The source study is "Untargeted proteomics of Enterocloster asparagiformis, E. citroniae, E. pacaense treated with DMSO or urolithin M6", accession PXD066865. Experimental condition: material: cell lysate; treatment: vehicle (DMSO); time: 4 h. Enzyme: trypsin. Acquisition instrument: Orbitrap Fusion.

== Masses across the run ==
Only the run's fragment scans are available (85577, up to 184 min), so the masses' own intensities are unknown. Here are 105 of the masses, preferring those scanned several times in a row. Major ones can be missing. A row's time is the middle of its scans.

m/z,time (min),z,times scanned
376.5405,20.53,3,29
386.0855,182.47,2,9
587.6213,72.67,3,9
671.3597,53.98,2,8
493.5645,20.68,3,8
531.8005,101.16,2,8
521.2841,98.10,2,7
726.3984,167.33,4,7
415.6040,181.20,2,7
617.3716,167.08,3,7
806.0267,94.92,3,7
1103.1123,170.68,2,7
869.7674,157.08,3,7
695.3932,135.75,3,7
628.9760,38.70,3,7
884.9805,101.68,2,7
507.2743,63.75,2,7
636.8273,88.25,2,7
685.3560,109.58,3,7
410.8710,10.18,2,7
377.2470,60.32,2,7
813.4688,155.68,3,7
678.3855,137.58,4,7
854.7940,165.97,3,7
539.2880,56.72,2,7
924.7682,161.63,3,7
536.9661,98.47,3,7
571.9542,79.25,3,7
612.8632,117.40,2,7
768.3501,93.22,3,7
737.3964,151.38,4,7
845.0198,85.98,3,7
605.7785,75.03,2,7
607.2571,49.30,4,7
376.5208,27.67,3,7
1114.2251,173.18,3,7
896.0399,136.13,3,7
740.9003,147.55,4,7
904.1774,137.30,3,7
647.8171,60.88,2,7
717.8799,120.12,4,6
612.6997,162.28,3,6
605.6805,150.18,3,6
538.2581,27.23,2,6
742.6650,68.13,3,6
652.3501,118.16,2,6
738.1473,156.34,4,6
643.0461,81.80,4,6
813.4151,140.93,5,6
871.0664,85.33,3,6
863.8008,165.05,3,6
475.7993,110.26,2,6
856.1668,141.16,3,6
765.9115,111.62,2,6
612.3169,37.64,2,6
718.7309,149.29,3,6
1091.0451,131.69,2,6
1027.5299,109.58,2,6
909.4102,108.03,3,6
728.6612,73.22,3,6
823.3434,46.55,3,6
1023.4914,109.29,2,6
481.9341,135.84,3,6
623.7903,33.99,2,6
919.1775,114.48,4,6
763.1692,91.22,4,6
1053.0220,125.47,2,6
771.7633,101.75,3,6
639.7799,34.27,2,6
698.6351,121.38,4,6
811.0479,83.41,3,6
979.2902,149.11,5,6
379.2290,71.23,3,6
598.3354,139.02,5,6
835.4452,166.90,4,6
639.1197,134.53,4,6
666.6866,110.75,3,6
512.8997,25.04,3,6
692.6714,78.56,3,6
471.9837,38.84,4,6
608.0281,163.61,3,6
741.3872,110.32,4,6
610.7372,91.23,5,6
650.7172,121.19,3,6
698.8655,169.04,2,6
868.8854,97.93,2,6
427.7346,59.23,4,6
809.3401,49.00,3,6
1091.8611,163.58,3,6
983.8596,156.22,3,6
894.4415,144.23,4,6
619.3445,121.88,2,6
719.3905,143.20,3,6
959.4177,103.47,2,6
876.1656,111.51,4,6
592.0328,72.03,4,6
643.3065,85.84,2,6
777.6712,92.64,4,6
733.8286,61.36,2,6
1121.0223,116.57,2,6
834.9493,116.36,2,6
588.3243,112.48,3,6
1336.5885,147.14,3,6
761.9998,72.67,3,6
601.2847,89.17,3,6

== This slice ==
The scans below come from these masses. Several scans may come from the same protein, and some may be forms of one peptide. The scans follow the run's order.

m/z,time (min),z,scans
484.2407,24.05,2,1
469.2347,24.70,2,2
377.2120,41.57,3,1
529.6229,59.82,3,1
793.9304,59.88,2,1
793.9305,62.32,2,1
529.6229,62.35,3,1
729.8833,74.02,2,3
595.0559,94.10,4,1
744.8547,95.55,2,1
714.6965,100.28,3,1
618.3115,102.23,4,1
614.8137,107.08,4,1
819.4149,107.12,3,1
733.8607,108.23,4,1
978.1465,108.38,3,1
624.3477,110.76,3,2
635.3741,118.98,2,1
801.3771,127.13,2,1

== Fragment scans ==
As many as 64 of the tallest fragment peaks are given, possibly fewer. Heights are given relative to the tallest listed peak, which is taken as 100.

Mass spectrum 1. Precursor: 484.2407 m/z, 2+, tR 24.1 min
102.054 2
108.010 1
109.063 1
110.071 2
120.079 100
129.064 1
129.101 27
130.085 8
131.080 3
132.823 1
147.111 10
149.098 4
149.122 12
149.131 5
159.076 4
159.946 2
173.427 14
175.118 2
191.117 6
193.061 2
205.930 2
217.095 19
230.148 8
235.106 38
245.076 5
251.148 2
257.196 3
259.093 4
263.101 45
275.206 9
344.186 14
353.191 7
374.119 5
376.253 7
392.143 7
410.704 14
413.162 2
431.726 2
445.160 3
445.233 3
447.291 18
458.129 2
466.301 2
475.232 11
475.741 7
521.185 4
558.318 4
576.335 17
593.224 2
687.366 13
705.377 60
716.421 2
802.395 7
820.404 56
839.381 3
Annotated peaks: 120.079 imm F, 705.377 y6, 820.404 y7, 263.101 b2, 235.106 a2, 129.101 y1-H2O, 447.291 y4, 576.335 y5, 344.186 y6-H2O 2+, 410.704 y7 2+, 687.366 y6-H2O, 475.232 precursor-H2O 2+, 147.111 y1, 275.206 y2, 230.148 int(TK), 130.085 y1-NH3, 392.143 b3, 353.191 y6 2+, 802.395 y7-H2O, 376.253 y3, 245.076 int(DE), 374.119 int(DEE), 521.185 b4, 259.093 int(EE), 558.318 y5-H2O, 257.196 y2-H2O, 102.054 imm E
Peptide: FDEEATKK [99%]
Protein: a variant or close relative of Small ribosomal subunit protein bS16 (rpsP, A0ABV1D4X3, Enterocloster hominis)

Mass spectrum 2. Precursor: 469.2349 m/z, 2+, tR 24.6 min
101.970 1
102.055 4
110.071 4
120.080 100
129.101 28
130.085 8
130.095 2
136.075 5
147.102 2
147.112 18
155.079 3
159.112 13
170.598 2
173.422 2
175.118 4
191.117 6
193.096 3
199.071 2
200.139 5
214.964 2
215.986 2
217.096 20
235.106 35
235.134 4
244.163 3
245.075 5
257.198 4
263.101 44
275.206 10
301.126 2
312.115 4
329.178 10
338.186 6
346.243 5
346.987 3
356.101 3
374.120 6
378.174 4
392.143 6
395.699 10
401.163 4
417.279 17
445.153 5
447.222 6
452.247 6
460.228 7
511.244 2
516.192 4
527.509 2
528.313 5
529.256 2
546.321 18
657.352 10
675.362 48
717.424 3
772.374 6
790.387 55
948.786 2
Annotated peaks: 120.080 imm F, 790.387 y7, 675.362 y6, 263.101 b2, 235.106 a2, 129.101 y1-H2O, 147.112 y1, 546.321 y5, 417.279 y4, 657.352 y6-H2O, 275.206 y2, 395.699 y7 2+, 329.178 y6-H2O 2+, 130.085 y1-NH3, 460.228 precursor-H2O 2+, 374.120 int(DEE), 392.143 b3, 338.186 y6 2+, 772.374 y7-H2O, 346.243 y3, 445.153 int(DEEA), 200.139 int(AK), 245.075 int(DE), 528.313 y5-H2O, 257.198 y2-H2O, 401.163 int(EEAA), 102.055 imm E
Peptide: FDEEAAKK [99%]
Protein: Small ribosomal subunit protein bS16 (rpsP, A0ABV1D4X3, Enterocloster hominis)

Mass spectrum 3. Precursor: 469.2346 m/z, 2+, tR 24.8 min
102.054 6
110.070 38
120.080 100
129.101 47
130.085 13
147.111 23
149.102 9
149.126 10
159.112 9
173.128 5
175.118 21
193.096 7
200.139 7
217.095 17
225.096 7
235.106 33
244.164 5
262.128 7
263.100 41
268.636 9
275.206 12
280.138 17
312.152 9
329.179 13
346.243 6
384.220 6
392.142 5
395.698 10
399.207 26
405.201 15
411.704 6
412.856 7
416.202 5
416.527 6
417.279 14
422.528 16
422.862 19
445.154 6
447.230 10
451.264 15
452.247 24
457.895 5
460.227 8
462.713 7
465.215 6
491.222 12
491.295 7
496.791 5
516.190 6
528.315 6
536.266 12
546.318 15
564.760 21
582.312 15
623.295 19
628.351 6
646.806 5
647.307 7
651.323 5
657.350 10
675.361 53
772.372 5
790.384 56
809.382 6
The same precursor as scan 2 and at about the same time. The peaks in common include scan 2's y1, y2, y3, y4, y5, y6, y7 and y7 2+.
Annotated peaks: 120.080 imm F, 790.384 y7, 675.361 y6, 129.101 y1-H2O, 263.100 b2, 235.106 a2, 147.111 y1, 546.318 y5, 417.279 y4, 329.179 y6-H2O 2+, 130.085 y1-NH3, 275.206 y2, 395.698 y7 2+, 657.350 y6-H2O, 460.227 precursor-H2O 2+, 200.139 int(AK), 445.154 int(DEEA), 528.315 y5-H2O, 102.054 imm E, 346.243 y3, 392.142 b3, 772.372 y7-H2O
Peptide: FDEEAAKK [99%]
Protein: Small ribosomal subunit protein bS16 (rpsP, A0ABV1D4X3, Enterocloster hominis)

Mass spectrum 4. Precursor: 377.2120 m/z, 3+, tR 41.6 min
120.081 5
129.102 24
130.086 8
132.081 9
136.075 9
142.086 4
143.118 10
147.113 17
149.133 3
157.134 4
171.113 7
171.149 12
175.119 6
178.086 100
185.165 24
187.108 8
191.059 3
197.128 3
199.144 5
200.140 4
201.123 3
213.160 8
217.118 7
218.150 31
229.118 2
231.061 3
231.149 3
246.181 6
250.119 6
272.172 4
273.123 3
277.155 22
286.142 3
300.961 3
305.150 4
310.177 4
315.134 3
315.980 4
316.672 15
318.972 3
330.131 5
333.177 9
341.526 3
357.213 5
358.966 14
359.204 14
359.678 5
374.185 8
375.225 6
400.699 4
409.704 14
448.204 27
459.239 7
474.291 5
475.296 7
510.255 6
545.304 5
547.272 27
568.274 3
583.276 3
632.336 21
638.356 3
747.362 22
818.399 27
Annotated peaks: 818.399 y7, 185.165 a2, 747.362 y6, 632.336 y5, 316.672 y5 2+, 359.204 y3, 409.704 y7 2+, 213.160 b2, 374.185 y6 2+, 459.239 y8 2+, 175.119 y1, 545.304 y4, 400.699 y7-H2O 2+, 272.172 y2, 286.142 int(VAD)
Peptide: IVVADSK(cm)SPR [75%]
Protein: Small ribosomal subunit protein bS16 (rpsP, A0ABV1D4X3, Enterocloster hominis), if the peptide is right

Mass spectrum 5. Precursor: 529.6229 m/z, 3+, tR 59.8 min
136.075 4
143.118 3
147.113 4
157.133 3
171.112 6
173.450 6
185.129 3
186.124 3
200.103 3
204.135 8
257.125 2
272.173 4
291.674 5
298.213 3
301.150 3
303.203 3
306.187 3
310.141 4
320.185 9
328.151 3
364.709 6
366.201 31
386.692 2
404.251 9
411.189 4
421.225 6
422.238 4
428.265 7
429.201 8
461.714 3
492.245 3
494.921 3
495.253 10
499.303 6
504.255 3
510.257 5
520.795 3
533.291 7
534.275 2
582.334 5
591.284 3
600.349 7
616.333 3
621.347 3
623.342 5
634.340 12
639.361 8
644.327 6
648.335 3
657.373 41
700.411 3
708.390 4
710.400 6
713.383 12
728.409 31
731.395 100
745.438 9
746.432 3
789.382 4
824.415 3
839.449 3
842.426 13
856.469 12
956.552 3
Annotated peaks: 731.395 y7, 657.373 b6, 728.409 b7, 366.201 y7 2+, 842.426 y8-NH3, 634.340 y6, 713.383 y7-H2O, 856.469 b8, 404.251 y4, 320.185 b6-H2O 2+, 639.361 b6-H2O, 429.201 int(PTET), 204.135 y2, 428.265 b3, 533.291 y5, 600.349 b5, 364.709 b7 2+, 421.225 y8-H2O 2+, 710.400 b7-H2O, 499.303 b4, 582.334 b5-H2O, 291.674 b5-H2O 2+, 147.113 y1, 310.141 int(PTE-H2O), 303.203 y3, 200.103 int(AQ), 328.151 int(PTE), 700.411 a7, 157.133 int(LA-CO), 301.150 int(ATGA), 616.333 y6-H2O, 839.449 b8-NH3, 186.124 y2-H2O, 185.129 int(LA), 257.125 int(GAQ)
Peptide: KWLATGAQPTETVGK [65%] / KWIATGAQPTETVGK [35%]
I/L variants: identical fragment masses.
Protein: Small ribosomal subunit protein bS16 (rpsP, A0ABV1D4X3, Enterocloster hominis)

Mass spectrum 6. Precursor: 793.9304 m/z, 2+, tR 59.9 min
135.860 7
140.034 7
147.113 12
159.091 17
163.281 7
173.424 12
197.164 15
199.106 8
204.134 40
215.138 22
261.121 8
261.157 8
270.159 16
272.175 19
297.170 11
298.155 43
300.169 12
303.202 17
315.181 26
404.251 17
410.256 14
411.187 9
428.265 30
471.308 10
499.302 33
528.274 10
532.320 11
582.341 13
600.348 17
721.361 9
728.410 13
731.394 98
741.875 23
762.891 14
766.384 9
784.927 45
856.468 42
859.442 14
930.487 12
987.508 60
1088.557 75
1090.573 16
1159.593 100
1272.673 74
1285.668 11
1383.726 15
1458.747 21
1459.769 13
Annotated peaks: 1159.593 y12, 731.394 y7, 1088.557 y11, 1272.673 y13, 987.508 y10, 784.927 precursor-H2O 2+, 298.155 b2-NH3, 856.468 b8, 204.134 y2, 499.302 b4, 428.265 b3, 315.181 b2, 1458.747 y14, 272.175 int(WL-CO), 404.251 y4, 600.348 b5, 303.202 y3, 159.091 imm W, 1383.726 b13, 410.256 b3-H2O, 859.442 y8, 728.410 b7, 582.341 b5-H2O, 300.169 int(WL), 930.487 y9, 147.113 y1, 297.170 b2-H2O, 471.308 a4, 721.361 y14-NH3 2+, 199.106 int(PT)
Peptide: KWLATGAQPTETVGK [65%] / KWIATGAQPTETVGK [35%]
I/L variants: identical fragment masses.
Protein: Small ribosomal subunit protein bS16 (rpsP, A0ABV1D4X3, Enterocloster hominis)

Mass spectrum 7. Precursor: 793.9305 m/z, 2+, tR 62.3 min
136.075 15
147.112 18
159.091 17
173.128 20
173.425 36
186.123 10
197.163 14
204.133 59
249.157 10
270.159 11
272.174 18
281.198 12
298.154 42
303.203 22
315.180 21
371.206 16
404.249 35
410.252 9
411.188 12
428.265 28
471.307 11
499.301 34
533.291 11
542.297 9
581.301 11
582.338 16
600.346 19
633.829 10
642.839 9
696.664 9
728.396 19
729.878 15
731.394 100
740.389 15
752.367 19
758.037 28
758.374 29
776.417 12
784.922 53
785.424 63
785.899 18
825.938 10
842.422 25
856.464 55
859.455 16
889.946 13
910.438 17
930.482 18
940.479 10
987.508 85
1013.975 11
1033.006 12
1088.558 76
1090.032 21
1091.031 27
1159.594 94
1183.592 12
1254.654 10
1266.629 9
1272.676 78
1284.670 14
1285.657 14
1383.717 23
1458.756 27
Annotated peaks: 731.394 y7, 1159.594 y12, 987.508 y10, 1272.676 y13, 1088.558 y11, 785.424 precursor-NH3 2+, 204.133 y2, 856.464 b8, 784.922 precursor-H2O 2+, 298.154 b2-NH3, 404.249 y4, 499.301 b4, 428.265 b3, 1458.756 y14, 842.422 y8-NH3, 1383.717 b13, 303.203 y3, 315.180 b2, 728.396 b7, 600.346 b5, 930.482 y9, 147.112 y1, 159.091 imm W, 371.206 int(WLA), 859.455 y8, 582.338 b5-H2O, 729.878 y14 2+, 1284.670 b12, 1183.592 b11, 471.307 a4, 533.291 y5, 633.829 b12-H2O 2+, 1254.654 y13-H2O, 186.123 y2-H2O, 1266.629 b12-H2O, 410.252 b3-H2O, 642.839 b12 2+
Peptide: KWLATGAQPTETVGK [65%] / KWIATGAQPTETVGK [35%]
I/L variants: identical fragment masses.
Protein: Small ribosomal subunit protein bS16 (rpsP, A0ABV1D4X3, Enterocloster hominis)

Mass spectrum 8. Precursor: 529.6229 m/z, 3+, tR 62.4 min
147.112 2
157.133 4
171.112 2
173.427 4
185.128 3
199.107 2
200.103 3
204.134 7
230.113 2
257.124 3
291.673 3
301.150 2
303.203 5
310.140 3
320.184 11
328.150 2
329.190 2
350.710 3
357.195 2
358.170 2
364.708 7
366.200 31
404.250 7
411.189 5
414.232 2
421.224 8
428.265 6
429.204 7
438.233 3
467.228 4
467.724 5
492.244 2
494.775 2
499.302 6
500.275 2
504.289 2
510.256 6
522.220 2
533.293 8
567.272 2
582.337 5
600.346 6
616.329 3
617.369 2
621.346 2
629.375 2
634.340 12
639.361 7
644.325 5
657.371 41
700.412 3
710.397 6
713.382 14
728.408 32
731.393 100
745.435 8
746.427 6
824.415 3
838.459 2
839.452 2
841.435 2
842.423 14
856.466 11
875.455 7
Annotated peaks: 731.393 y7, 657.371 b6, 728.408 b7, 366.200 y7 2+, 713.382 y7-H2O, 842.423 y8-NH3, 634.340 y6, 856.466 b8, 320.184 b6-H2O 2+, 421.224 y8-H2O 2+, 533.293 y5, 404.250 y4, 204.134 y2, 364.708 b7 2+, 639.361 b6-H2O, 710.397 b7-H2O, 499.302 b4, 600.346 b5, 428.265 b3, 582.337 b5-H2O, 303.203 y3, 157.133 int(LA-CO), 185.128 int(LA), 200.103 int(AQ), 291.673 b5-H2O 2+, 700.412 a7, 257.124 int(GAQ), 310.140 int(PTE-H2O), 616.329 y6-H2O, 358.170 int(TGAQ), 147.112 y1, 838.459 b8-H2O, 329.190 b6 2+, 357.195 y7-H2O 2+, 199.107 int(PT), 629.375 a6, 171.112 int(PT-CO), 230.113 int(ATG), 301.150 int(ATGA), 328.150 int(PTE), 841.435 y8-H2O
Peptide: KWLATGAQPTETVGK [65%] / KWIATGAQPTETVGK [35%]
I/L variants: identical fragment masses.
Protein: Small ribosomal subunit protein bS16 (rpsP, A0ABV1D4X3, Enterocloster hominis)

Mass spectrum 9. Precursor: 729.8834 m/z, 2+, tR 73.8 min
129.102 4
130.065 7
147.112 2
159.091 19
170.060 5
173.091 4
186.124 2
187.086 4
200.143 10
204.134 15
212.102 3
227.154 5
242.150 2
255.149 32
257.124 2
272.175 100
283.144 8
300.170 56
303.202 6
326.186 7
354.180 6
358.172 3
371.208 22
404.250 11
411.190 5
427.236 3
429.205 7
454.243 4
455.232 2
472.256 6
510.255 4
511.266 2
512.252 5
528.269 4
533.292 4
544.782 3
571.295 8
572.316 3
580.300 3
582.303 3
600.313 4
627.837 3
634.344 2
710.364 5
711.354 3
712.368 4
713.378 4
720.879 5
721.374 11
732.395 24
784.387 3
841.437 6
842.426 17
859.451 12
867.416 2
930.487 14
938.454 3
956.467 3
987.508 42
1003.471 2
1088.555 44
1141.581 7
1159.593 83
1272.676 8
Annotated peaks: 272.175 a2, 1159.593 y12, 300.170 b2, 1088.555 y11, 987.508 y10, 371.208 b3, 159.091 imm W, 842.426 y8-NH3, 204.134 y2, 930.487 y9, 859.451 y8, 404.250 y4, 721.374 precursor-NH3 2+, 571.295 y12-H2O 2+, 1272.676 y13, 1141.581 y12-H2O, 472.256 b4, 303.202 y3, 841.437 y8-H2O, 710.364 b7-H2O, 720.879 precursor-H2O 2+, 533.292 y5, 713.378 y7-H2O, 173.091 int(AT), 454.243 b4-H2O, 528.269 int(PTETV), 129.102 y1-H2O, 600.313 b6, 358.172 int(TGAQ), 544.782 y11 2+, 582.303 b6-H2O, 572.316 a6, 627.837 y13-H2O 2+, 580.300 y12 2+, 147.112 y1, 511.266 b5-H2O, 634.344 y6, 186.124 y2-H2O, 257.124 int(GAQ)
Peptide: WLATGAQPTETVGK [65%] / WIATGAQPTETVGK [35%]
I/L variants: identical fragment masses.
Protein: Small ribosomal subunit protein bS16 (rpsP, A0ABV1D4X3, Enterocloster hominis)

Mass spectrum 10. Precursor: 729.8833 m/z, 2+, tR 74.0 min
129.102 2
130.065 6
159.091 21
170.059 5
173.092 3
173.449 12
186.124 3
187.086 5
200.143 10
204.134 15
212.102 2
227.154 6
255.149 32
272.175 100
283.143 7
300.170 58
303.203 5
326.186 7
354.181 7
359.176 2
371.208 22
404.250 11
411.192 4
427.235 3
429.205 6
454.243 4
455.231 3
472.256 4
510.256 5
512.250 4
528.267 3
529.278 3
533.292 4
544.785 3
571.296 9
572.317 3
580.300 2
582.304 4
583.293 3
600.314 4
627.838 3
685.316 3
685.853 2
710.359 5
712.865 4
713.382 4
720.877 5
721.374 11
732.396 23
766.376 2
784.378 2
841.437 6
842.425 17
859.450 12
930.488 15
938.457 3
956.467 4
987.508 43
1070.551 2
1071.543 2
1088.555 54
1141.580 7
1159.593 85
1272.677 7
Annotated peaks: 272.175 a2, 1159.593 y12, 300.170 b2, 1088.555 y11, 987.508 y10, 371.208 b3, 159.091 imm W, 842.425 y8-NH3, 930.488 y9, 204.134 y2, 859.450 y8, 721.374 precursor-NH3 2+, 404.250 y4, 571.296 y12-H2O 2+, 1141.580 y12-H2O, 1272.677 y13, 841.437 y8-H2O, 720.877 precursor-H2O 2+, 710.359 b7-H2O, 303.203 y3, 454.243 b4-H2O, 713.382 y7-H2O, 582.304 b6-H2O, 472.256 b4, 533.292 y5, 600.314 b6, 627.838 y13-H2O 2+, 173.092 int(AT), 544.785 y11 2+, 572.317 a6, 529.278 b5, 528.267 int(PTETV), 186.124 y2-H2O, 129.102 y1-H2O, 580.300 y12 2+, 1070.551 y11-H2O
Peptide: WLATGAQPTETVGK [65%] / WIATGAQPTETVGK [35%]
I/L variants: identical fragment masses.
Protein: Small ribosomal subunit protein bS16 (rpsP, A0ABV1D4X3, Enterocloster hominis)

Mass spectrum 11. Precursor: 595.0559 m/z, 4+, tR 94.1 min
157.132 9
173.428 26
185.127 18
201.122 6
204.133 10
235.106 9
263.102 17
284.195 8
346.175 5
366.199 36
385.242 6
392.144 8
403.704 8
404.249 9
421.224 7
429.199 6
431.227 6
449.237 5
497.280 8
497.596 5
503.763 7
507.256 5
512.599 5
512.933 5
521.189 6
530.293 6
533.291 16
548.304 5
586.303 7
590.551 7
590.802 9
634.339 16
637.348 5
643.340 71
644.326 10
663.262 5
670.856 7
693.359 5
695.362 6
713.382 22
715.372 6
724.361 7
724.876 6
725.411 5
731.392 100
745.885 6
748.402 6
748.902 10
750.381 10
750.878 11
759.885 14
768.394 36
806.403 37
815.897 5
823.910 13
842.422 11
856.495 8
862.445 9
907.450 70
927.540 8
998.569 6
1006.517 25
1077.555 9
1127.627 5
Annotated peaks: 731.392 y7, 366.199 y7 2+, 713.382 y7-H2O, 263.102 b2, 634.339 y6, 533.291 y5, 759.885 b14 2+, 823.910 b15 2+, 842.422 y8-NH3, 750.878 b14-H2O 2+, 204.133 y2, 235.106 a2, 404.249 y4, 590.802 precursor-NH3 4+, 392.144 b3, 724.361 b13 2+, 590.551 precursor-H2O 4+, 421.224 y8-H2O 2+, 521.189 b4, 429.199 int(PTET), 663.262 b6
Peptide: FDEEAAKKWLATGAQPTETVGK [99%]
Protein: Small ribosomal subunit protein bS16 (rpsP, A0ABV1D4X3, Enterocloster hominis)

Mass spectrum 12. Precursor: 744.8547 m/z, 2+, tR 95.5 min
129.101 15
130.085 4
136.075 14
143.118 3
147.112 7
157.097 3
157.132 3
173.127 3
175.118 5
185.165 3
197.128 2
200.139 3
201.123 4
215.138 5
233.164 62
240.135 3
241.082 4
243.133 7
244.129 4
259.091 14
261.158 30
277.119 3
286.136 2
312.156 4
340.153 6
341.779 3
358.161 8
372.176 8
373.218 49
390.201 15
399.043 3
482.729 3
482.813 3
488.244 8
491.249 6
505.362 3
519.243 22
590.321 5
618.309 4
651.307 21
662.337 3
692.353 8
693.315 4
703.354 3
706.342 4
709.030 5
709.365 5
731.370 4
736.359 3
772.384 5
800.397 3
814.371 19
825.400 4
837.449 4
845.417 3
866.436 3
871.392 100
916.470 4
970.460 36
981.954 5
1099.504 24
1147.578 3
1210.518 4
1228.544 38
Annotated peaks: 871.392 y7, 233.164 a2, 373.218 y3, 1228.544 y10, 970.460 y8, 261.158 b2, 1099.504 y9, 519.243 b4, 651.307 y5, 814.371 y6, 129.101 int(VG-CO), 390.201 b3, 136.075 imm Y, 259.091 int(EE), 488.244 y4, 358.161 int(EEV), 372.176 int(IEE), 243.133 int(IE), 491.249 a4, 175.118 y1, 215.138 int(IE-CO), 241.082 int(EE-H2O), 618.309 b5, 157.097 int(VG)
Peptide: FIEEVGYYDPTR [99%]
Protein: Small ribosomal subunit protein bS16 (rpsP, A0ABV1D4X3, Enterocloster hominis)

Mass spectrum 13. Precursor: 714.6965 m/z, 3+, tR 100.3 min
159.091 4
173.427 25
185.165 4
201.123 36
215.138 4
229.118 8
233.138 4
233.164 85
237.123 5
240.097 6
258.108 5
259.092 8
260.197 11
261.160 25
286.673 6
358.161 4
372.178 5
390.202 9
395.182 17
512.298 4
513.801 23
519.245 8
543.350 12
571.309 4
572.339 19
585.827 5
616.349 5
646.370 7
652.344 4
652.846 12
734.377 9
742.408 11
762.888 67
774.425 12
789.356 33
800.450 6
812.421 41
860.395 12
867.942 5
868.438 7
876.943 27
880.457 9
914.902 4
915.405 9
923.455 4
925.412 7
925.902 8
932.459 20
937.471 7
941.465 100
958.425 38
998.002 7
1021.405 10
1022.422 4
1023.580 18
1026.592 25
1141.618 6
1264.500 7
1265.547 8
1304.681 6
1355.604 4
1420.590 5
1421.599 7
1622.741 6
Compared with scan 12, this peptide measures about 653.37 Da heavier. Shared peaks include scan 12's b2, b3 and b4. Shifted by that mass: that scan's y3 to 1026.592 (y9 here), y4 to 1141.618 (y10 here), y5 to 1304.681 (y11 here).
Annotated peaks: 941.465 y16 2+, 233.164 a2, 762.888 y13 2+, 812.421 y14 2+, 201.123 int(EV-CO), 876.943 y15 2+, 261.160 b2, 1026.592 y9, 513.801 y9 2+, 932.459 y16-H2O 2+, 543.350 y5, 652.846 y11 2+, 260.197 y2, 734.377 y12 2+, 390.202 b3, 519.245 b4, 229.118 int(EV), 259.092 int(EE), 998.002 y17 2+, 868.438 y15-H2O 2+ isotope, 1141.618 y10, 1304.681 y11, 372.178 int(IEE), 867.942 y15-H2O 2+, 358.161 int(EEV), 215.138 y4-NH3 2+, 571.309 y10 2+
Peptide: FIEEVGYYDPTREPSVIK [99%]
Protein: Small ribosomal subunit protein bS16 (rpsP, A0ABV1D4X3, Enterocloster hominis)

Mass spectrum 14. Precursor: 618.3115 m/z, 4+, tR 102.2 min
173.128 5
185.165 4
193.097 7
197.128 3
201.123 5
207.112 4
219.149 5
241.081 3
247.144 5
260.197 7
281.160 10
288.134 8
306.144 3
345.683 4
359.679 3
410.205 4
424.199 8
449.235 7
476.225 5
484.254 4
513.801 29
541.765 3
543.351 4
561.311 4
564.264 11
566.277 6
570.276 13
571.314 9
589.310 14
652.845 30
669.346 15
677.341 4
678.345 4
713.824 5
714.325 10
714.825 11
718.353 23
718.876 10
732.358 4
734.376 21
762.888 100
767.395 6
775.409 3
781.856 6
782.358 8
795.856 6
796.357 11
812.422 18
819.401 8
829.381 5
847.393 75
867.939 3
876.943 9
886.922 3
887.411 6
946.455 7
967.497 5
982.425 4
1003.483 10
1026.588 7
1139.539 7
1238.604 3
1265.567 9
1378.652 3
Relative to scan 13, the neutral mass is about 328.15 Da heavier. The peaks in common include that scan's y9, y9 2+, y10 2+, y11 2+, y12 2+, y13 2+, y14 2+ and y15 2+. Shifted by that mass: that scan's b2 to 589.310 (b5 here), b3 to 718.353 (b6 here), b4 to 847.393 (b7 here).
Annotated peaks: 762.888 y13 2+, 847.393 b7, 652.845 y11 2+, 513.801 y9 2+, 718.353 b6, 734.376 y12 2+, 812.422 y14 2+, 589.310 b5, 1003.483 b9, 571.314 y10 2+, 876.943 y15 2+, 424.199 b7 2+, 819.401 a7, 260.197 y2, 946.455 b8, 1026.588 y9, 829.381 b7-H2O, 476.225 b4, 561.311 a5, 484.254 int(PTRE), 543.351 y5, 867.939 y15-H2O 2+, 359.679 b6 2+
Peptide: DGRFIEEVGYYDPTREPSVIK [99%]
Protein: Small ribosomal subunit protein bS16 (rpsP, A0ABV1D4X3, Enterocloster hominis)

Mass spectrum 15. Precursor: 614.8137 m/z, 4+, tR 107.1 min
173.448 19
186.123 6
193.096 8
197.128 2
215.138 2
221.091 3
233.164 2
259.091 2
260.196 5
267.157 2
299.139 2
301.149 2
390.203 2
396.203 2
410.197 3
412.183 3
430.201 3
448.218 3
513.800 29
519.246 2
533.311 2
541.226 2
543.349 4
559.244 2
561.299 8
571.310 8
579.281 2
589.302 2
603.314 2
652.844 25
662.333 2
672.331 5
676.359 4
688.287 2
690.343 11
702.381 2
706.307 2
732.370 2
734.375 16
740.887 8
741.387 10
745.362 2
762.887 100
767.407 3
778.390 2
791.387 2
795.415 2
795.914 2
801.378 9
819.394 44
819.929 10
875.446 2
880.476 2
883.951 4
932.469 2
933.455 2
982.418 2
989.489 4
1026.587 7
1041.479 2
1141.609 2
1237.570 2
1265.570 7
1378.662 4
Annotated peaks: 762.887 y13 2+, 819.394 b7, 513.800 y9 2+, 652.844 y11 2+, 734.375 y12 2+, 690.343 b6, 801.378 b7-H2O, 571.310 y10 2+, 561.299 b5, 193.096 int(GY-CO), 1026.587 y9, 186.123 int(GK), 260.196 y2, 672.331 b6-H2O, 883.951 y15 2+, 543.349 y5, 989.489 b9, 448.218 b4, 410.197 b7 2+, 221.091 int(GY), 215.138 y4-NH3 2+, 791.387 a7, 301.149 b3, 519.246 int(FIEE), 259.091 int(EE), 1141.609 y10, 932.469 b8, 390.203 int(FIE)
Peptide: DGKFIEEIGYYDPTREPSVIK [99%]
Protein: a variant or close relative of Small ribosomal subunit protein bS16 (rpsP, A0ABV1D4X3, Enterocloster hominis)
Likely also present: RFIQMYSDVVMEVPK (3+, m/z 614.65): 603.314 y5, 676.359 b5, 702.381 y6, 1041.479 b8

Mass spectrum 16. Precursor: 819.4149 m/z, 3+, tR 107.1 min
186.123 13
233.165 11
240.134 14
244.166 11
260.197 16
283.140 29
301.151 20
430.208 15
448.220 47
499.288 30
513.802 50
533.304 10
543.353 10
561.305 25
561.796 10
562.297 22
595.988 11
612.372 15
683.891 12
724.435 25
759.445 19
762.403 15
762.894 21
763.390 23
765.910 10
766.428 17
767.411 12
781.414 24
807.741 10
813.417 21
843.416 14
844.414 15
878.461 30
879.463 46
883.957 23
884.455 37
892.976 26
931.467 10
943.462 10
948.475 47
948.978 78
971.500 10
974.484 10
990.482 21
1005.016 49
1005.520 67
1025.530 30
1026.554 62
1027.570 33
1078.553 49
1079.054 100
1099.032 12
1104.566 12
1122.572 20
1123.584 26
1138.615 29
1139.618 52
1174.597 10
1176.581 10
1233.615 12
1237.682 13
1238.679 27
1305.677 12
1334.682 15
Same neutral mass as scan 15, at another charge and at about the same time. Recurring here: scan 15's b3, b4, b5, y2, y5, y9 2+, y13 2+ and y15 2+.
Annotated peaks: 1079.054 y18 2+ isotope, 948.978 y16 2+ isotope, 1005.520 y17 2+ isotope, 513.802 y9 2+, 1078.553 y18 2+, 1005.016 y17 2+, 448.220 b4, 948.475 y16 2+, 884.455 y15 2+ isotope, 283.140 b3-H2O, 561.305 b5, 883.957 y15 2+, 763.390 y13 2+ isotope, 813.417 precursor-H2O 3+, 762.894 y13 2+, 301.151 b3, 260.197 y2, 430.208 b4-H2O, 1099.032 b19 2+, 543.353 y5
Peptide: DGKFIEEIGYYDPTREPSVIK [90%]
Protein: a variant or close relative of Small ribosomal subunit protein bS16 (rpsP, A0ABV1D4X3, Enterocloster hominis)
Likely also present: AAEKVLFPTFLSEGK (2+, m/z 818.95): 499.288 b5, 612.372 b6, 759.445 b7, 781.414 y7, 878.461 y8, 1025.530 y9, 1138.615 y10, 1237.682 y11

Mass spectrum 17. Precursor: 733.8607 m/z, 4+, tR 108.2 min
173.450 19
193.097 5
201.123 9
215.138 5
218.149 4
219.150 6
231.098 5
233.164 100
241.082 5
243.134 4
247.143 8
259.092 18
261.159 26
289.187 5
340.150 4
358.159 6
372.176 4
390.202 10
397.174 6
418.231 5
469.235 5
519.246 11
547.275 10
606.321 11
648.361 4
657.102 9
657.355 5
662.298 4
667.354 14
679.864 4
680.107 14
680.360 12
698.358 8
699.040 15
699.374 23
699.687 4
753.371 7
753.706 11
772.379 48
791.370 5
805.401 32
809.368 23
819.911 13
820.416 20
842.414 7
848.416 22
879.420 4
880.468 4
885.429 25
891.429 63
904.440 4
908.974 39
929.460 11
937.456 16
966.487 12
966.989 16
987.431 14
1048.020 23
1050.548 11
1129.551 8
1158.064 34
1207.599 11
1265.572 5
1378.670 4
Compared with scan 13, this peptide measures about 790.35 Da heavier. Shared peaks include scan 13's b2, b3 and b4. Shifted by that mass, divided by the ion's charge: that scan's y2 to 1050.548 (y9 here), y9 2+ to 908.974 (y16 2+ here), y10 2+ to 966.487 (y17 2+ here), y11 2+ to 1048.020 (y18 2+ here), y12 2+ to 1129.551 (y19 2+ here).
Annotated peaks: 233.164 a2, 891.429 y23 3+, 772.379 y20 3+, 908.974 y16 2+, 1158.064 y20 2+, 805.401 y21 3+, 261.159 b2, 1048.020 y18 2+, 809.368 y7, 848.416 y22 3+, 259.092 int(EE), 937.456 y8, 966.989 y17 2+ isotope, 667.354 y12 2+, 966.487 y17 2+, 606.321 y16 3+, 519.246 b4, 1207.599 y21 2+, 753.706 y19 3+ isotope, 1050.548 y9, 547.275 y5, 390.202 b3, 201.123 y2-NH3, 1129.551 y19 2+, 753.371 y19 3+, 358.159 int(EEV), 418.231 y4, 289.187 y3, 241.082 int(EE-H2O), 215.138 int(IE-CO), 469.235 y8 2+, 231.098 int(EE-CO), 662.298 y6, 243.134 int(IE), 340.150 int(EEV-H2O), 372.176 int(IEE), 218.149 y2
Peptide: FIEEVGYYDPTREPSVIKFDEEAAK [99%]
Protein: Small ribosomal subunit protein bS16 (rpsP, A0ABV1D4X3, Enterocloster hominis)

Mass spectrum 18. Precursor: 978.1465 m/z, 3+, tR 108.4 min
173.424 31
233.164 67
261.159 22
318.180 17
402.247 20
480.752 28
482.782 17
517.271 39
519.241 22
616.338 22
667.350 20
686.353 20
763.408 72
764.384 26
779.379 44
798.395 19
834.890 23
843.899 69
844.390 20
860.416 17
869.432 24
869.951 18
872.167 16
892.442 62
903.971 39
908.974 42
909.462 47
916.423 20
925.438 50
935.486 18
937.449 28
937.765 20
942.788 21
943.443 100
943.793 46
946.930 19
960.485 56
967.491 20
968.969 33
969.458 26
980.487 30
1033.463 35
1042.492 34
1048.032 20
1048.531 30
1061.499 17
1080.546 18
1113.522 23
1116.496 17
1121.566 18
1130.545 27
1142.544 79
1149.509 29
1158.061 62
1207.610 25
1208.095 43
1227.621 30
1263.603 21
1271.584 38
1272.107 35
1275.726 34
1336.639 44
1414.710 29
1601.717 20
The same neutral mass as scan 17, at another charge and at about the same time. The peaks in common include that scan's b2, b4, y8, y12 2+, y16 2+, y18 2+, y20 2+ and y21 2+.
Annotated peaks: 233.164 a2, 1158.061 y20 2+, 1336.639 y23 2+, 908.974 y16 2+, 517.271 y9-NH3 2+, 1272.107 y22 2+, 1048.531 y18 2+ isotope, 937.449 y8, 1207.610 y21 2+, 261.159 b2, 519.241 b4, 1263.603 y22-NH3 2+, 1048.032 y18 2+, 667.350 y12 2+, 1116.496 b9
Peptide: FIEEVGYYDPTREPSVIKFDEEAAK [90%]
Protein: Small ribosomal subunit protein bS16 (rpsP, A0ABV1D4X3, Enterocloster hominis)

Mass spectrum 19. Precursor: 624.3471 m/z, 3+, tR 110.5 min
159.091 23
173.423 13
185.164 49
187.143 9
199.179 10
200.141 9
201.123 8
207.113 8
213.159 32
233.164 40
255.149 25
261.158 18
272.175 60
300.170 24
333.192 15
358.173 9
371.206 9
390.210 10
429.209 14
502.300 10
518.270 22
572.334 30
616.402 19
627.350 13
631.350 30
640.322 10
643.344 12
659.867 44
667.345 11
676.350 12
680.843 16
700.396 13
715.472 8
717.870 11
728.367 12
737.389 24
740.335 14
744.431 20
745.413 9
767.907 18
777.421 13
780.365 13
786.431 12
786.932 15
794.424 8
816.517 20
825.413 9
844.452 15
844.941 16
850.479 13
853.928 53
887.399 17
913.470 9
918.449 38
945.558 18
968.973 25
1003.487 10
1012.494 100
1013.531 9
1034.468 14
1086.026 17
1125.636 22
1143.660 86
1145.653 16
Annotated peaks: 1143.660 y10, 272.175 a2, 572.334 y10 2+, 300.170 b2, 159.091 imm W, 1125.636 y10-H2O, 816.517 y7, 616.402 y5, 945.558 y8, 786.932 y15 2+ isotope, 700.396 y13 2+, 777.421 y15-H2O 2+, 627.350 y11-H2O 2+, 728.367 b7, 786.431 y15 2+, 371.206 b3, 358.173 int(TGAQ), 187.143 y3 2+, 715.472 y6
Peptide: WLATGAQPTETVGK(cm)LLK [70%]
Protein: Small ribosomal subunit protein bS16 (rpsP, A0ABV1D4X3, Enterocloster hominis), if the peptide is right

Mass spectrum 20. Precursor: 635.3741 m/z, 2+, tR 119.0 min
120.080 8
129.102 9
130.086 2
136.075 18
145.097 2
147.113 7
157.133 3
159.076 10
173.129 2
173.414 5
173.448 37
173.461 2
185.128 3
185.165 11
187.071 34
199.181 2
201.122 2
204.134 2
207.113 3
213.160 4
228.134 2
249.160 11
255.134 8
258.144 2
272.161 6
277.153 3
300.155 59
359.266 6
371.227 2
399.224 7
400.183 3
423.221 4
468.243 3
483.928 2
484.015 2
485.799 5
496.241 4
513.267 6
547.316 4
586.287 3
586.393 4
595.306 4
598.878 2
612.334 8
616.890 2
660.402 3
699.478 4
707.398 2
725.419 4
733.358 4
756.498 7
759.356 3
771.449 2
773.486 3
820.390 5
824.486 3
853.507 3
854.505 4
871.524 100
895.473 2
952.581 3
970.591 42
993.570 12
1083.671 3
Annotated peaks: 871.524 y8, 300.155 b3, 970.591 y9, 187.071 b2, 185.165 int(LV-CO), 159.076 a2, 129.102 y1-H2O, 399.224 b4, 147.113 y1, 756.498 y7, 272.161 a3, 359.266 y3, 485.799 y9 2+, 586.393 y5, 854.505 y8-NH3, 496.241 b5-H2O, 213.160 int(LV), 699.478 y6, 157.133 int(AL-CO), 400.183 int(N(deam)GIN), 185.128 int(AL), 1083.671 y10, 130.086 y1-NH3, 228.134 int(IN), 371.227 a4
Peptide: DALVN(deam)GINIVLK [99%]
Protein: Beta sliding clamp (dnaN, C0CT01, [Clostridium] asparagiforme)

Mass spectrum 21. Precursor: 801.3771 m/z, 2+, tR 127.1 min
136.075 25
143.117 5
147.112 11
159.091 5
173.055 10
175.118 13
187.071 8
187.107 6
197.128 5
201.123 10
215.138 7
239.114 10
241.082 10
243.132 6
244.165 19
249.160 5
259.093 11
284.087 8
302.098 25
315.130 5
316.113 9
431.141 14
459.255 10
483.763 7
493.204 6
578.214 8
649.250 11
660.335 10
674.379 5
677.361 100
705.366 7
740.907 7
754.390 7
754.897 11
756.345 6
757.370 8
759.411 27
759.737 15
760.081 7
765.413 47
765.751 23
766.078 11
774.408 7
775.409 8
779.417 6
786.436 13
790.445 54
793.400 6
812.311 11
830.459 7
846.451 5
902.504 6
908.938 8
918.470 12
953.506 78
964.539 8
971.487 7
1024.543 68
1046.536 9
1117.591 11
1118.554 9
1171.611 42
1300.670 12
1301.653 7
Annotated peaks: 677.361 y5, 953.506 y7, 1024.543 y8, 790.445 y6, 1171.611 y9, 302.098 b3, 136.075 imm Y, 431.141 b4, 175.118 y1, 1300.670 y10, 649.250 b6, 812.311 b7, 259.093 int(EE), 660.335 y5-NH3, 241.082 int(EE-H2O), 173.055 b2, 316.113 int(GEE), 187.071 int(GE), 284.087 b3-H2O, 578.214 b5, 215.138 int(IE-CO), 243.132 int(IE)
Peptide: DGEEFAYLPYIER [99%]
Protein: Beta sliding clamp (dnaN, C0CT01, [Clostridium] asparagiforme)

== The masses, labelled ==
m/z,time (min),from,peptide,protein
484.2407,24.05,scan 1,FDEEATKK,a variant or close relative of rpsP
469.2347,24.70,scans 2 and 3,FDEEAAKK,rpsP
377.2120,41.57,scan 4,IVVADSK(cm)SPR (uncertain),"rpsP, if the peptide is right"
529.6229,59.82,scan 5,KWLATGAQPTETVGK (I or L uncertain),rpsP
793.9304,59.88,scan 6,KWLATGAQPTETVGK (I or L uncertain),rpsP
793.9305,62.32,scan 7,KWLATGAQPTETVGK (I or L uncertain),rpsP
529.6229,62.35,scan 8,KWLATGAQPTETVGK (I or L uncertain),rpsP
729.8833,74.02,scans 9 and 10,WLATGAQPTETVGK (I or L uncertain),rpsP
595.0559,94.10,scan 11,FDEEAAKKWLATGAQPTETVGK,rpsP
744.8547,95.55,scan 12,FIEEVGYYDPTR,rpsP
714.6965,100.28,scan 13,FIEEVGYYDPTREPSVIK,rpsP
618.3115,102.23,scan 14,DGRFIEEVGYYDPTREPSVIK,rpsP
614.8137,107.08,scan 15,DGKFIEEIGYYDPTREPSVIK,a variant or close relative of rpsP
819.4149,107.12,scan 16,DGKFIEEIGYYDPTREPSVIK,a variant or close relative of rpsP
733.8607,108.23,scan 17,FIEEVGYYDPTREPSVIKFDEEAAK,rpsP
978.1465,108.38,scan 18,FIEEVGYYDPTREPSVIKFDEEAAK,rpsP
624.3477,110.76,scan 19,WLATGAQPTETVGK(cm)LLK (uncertain),"rpsP, if the peptide is right"
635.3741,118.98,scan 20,DALVN(deam)GINIVLK,dnaN
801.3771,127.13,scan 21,DGEEFAYLPYIER,dnaN

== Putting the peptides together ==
- Scans 1, 2, 3, 5, 6, 7, 8, 9, 10, 11, 12, 13, 14, 15, 16, 17 and 18: 10 peptides of Small ribosomal subunit protein bS16 (rpsP, A0ABV1D4X3, Enterocloster hominis) or of its close relatives. Scans 4 and 19 may belong here too.
- Scans 20 and 21: 2 peptides of Beta sliding clamp (dnaN, C0CT01, [Clostridium] asparagiforme). These scans cover residues 8-19 and 114-126 of its 373 residues.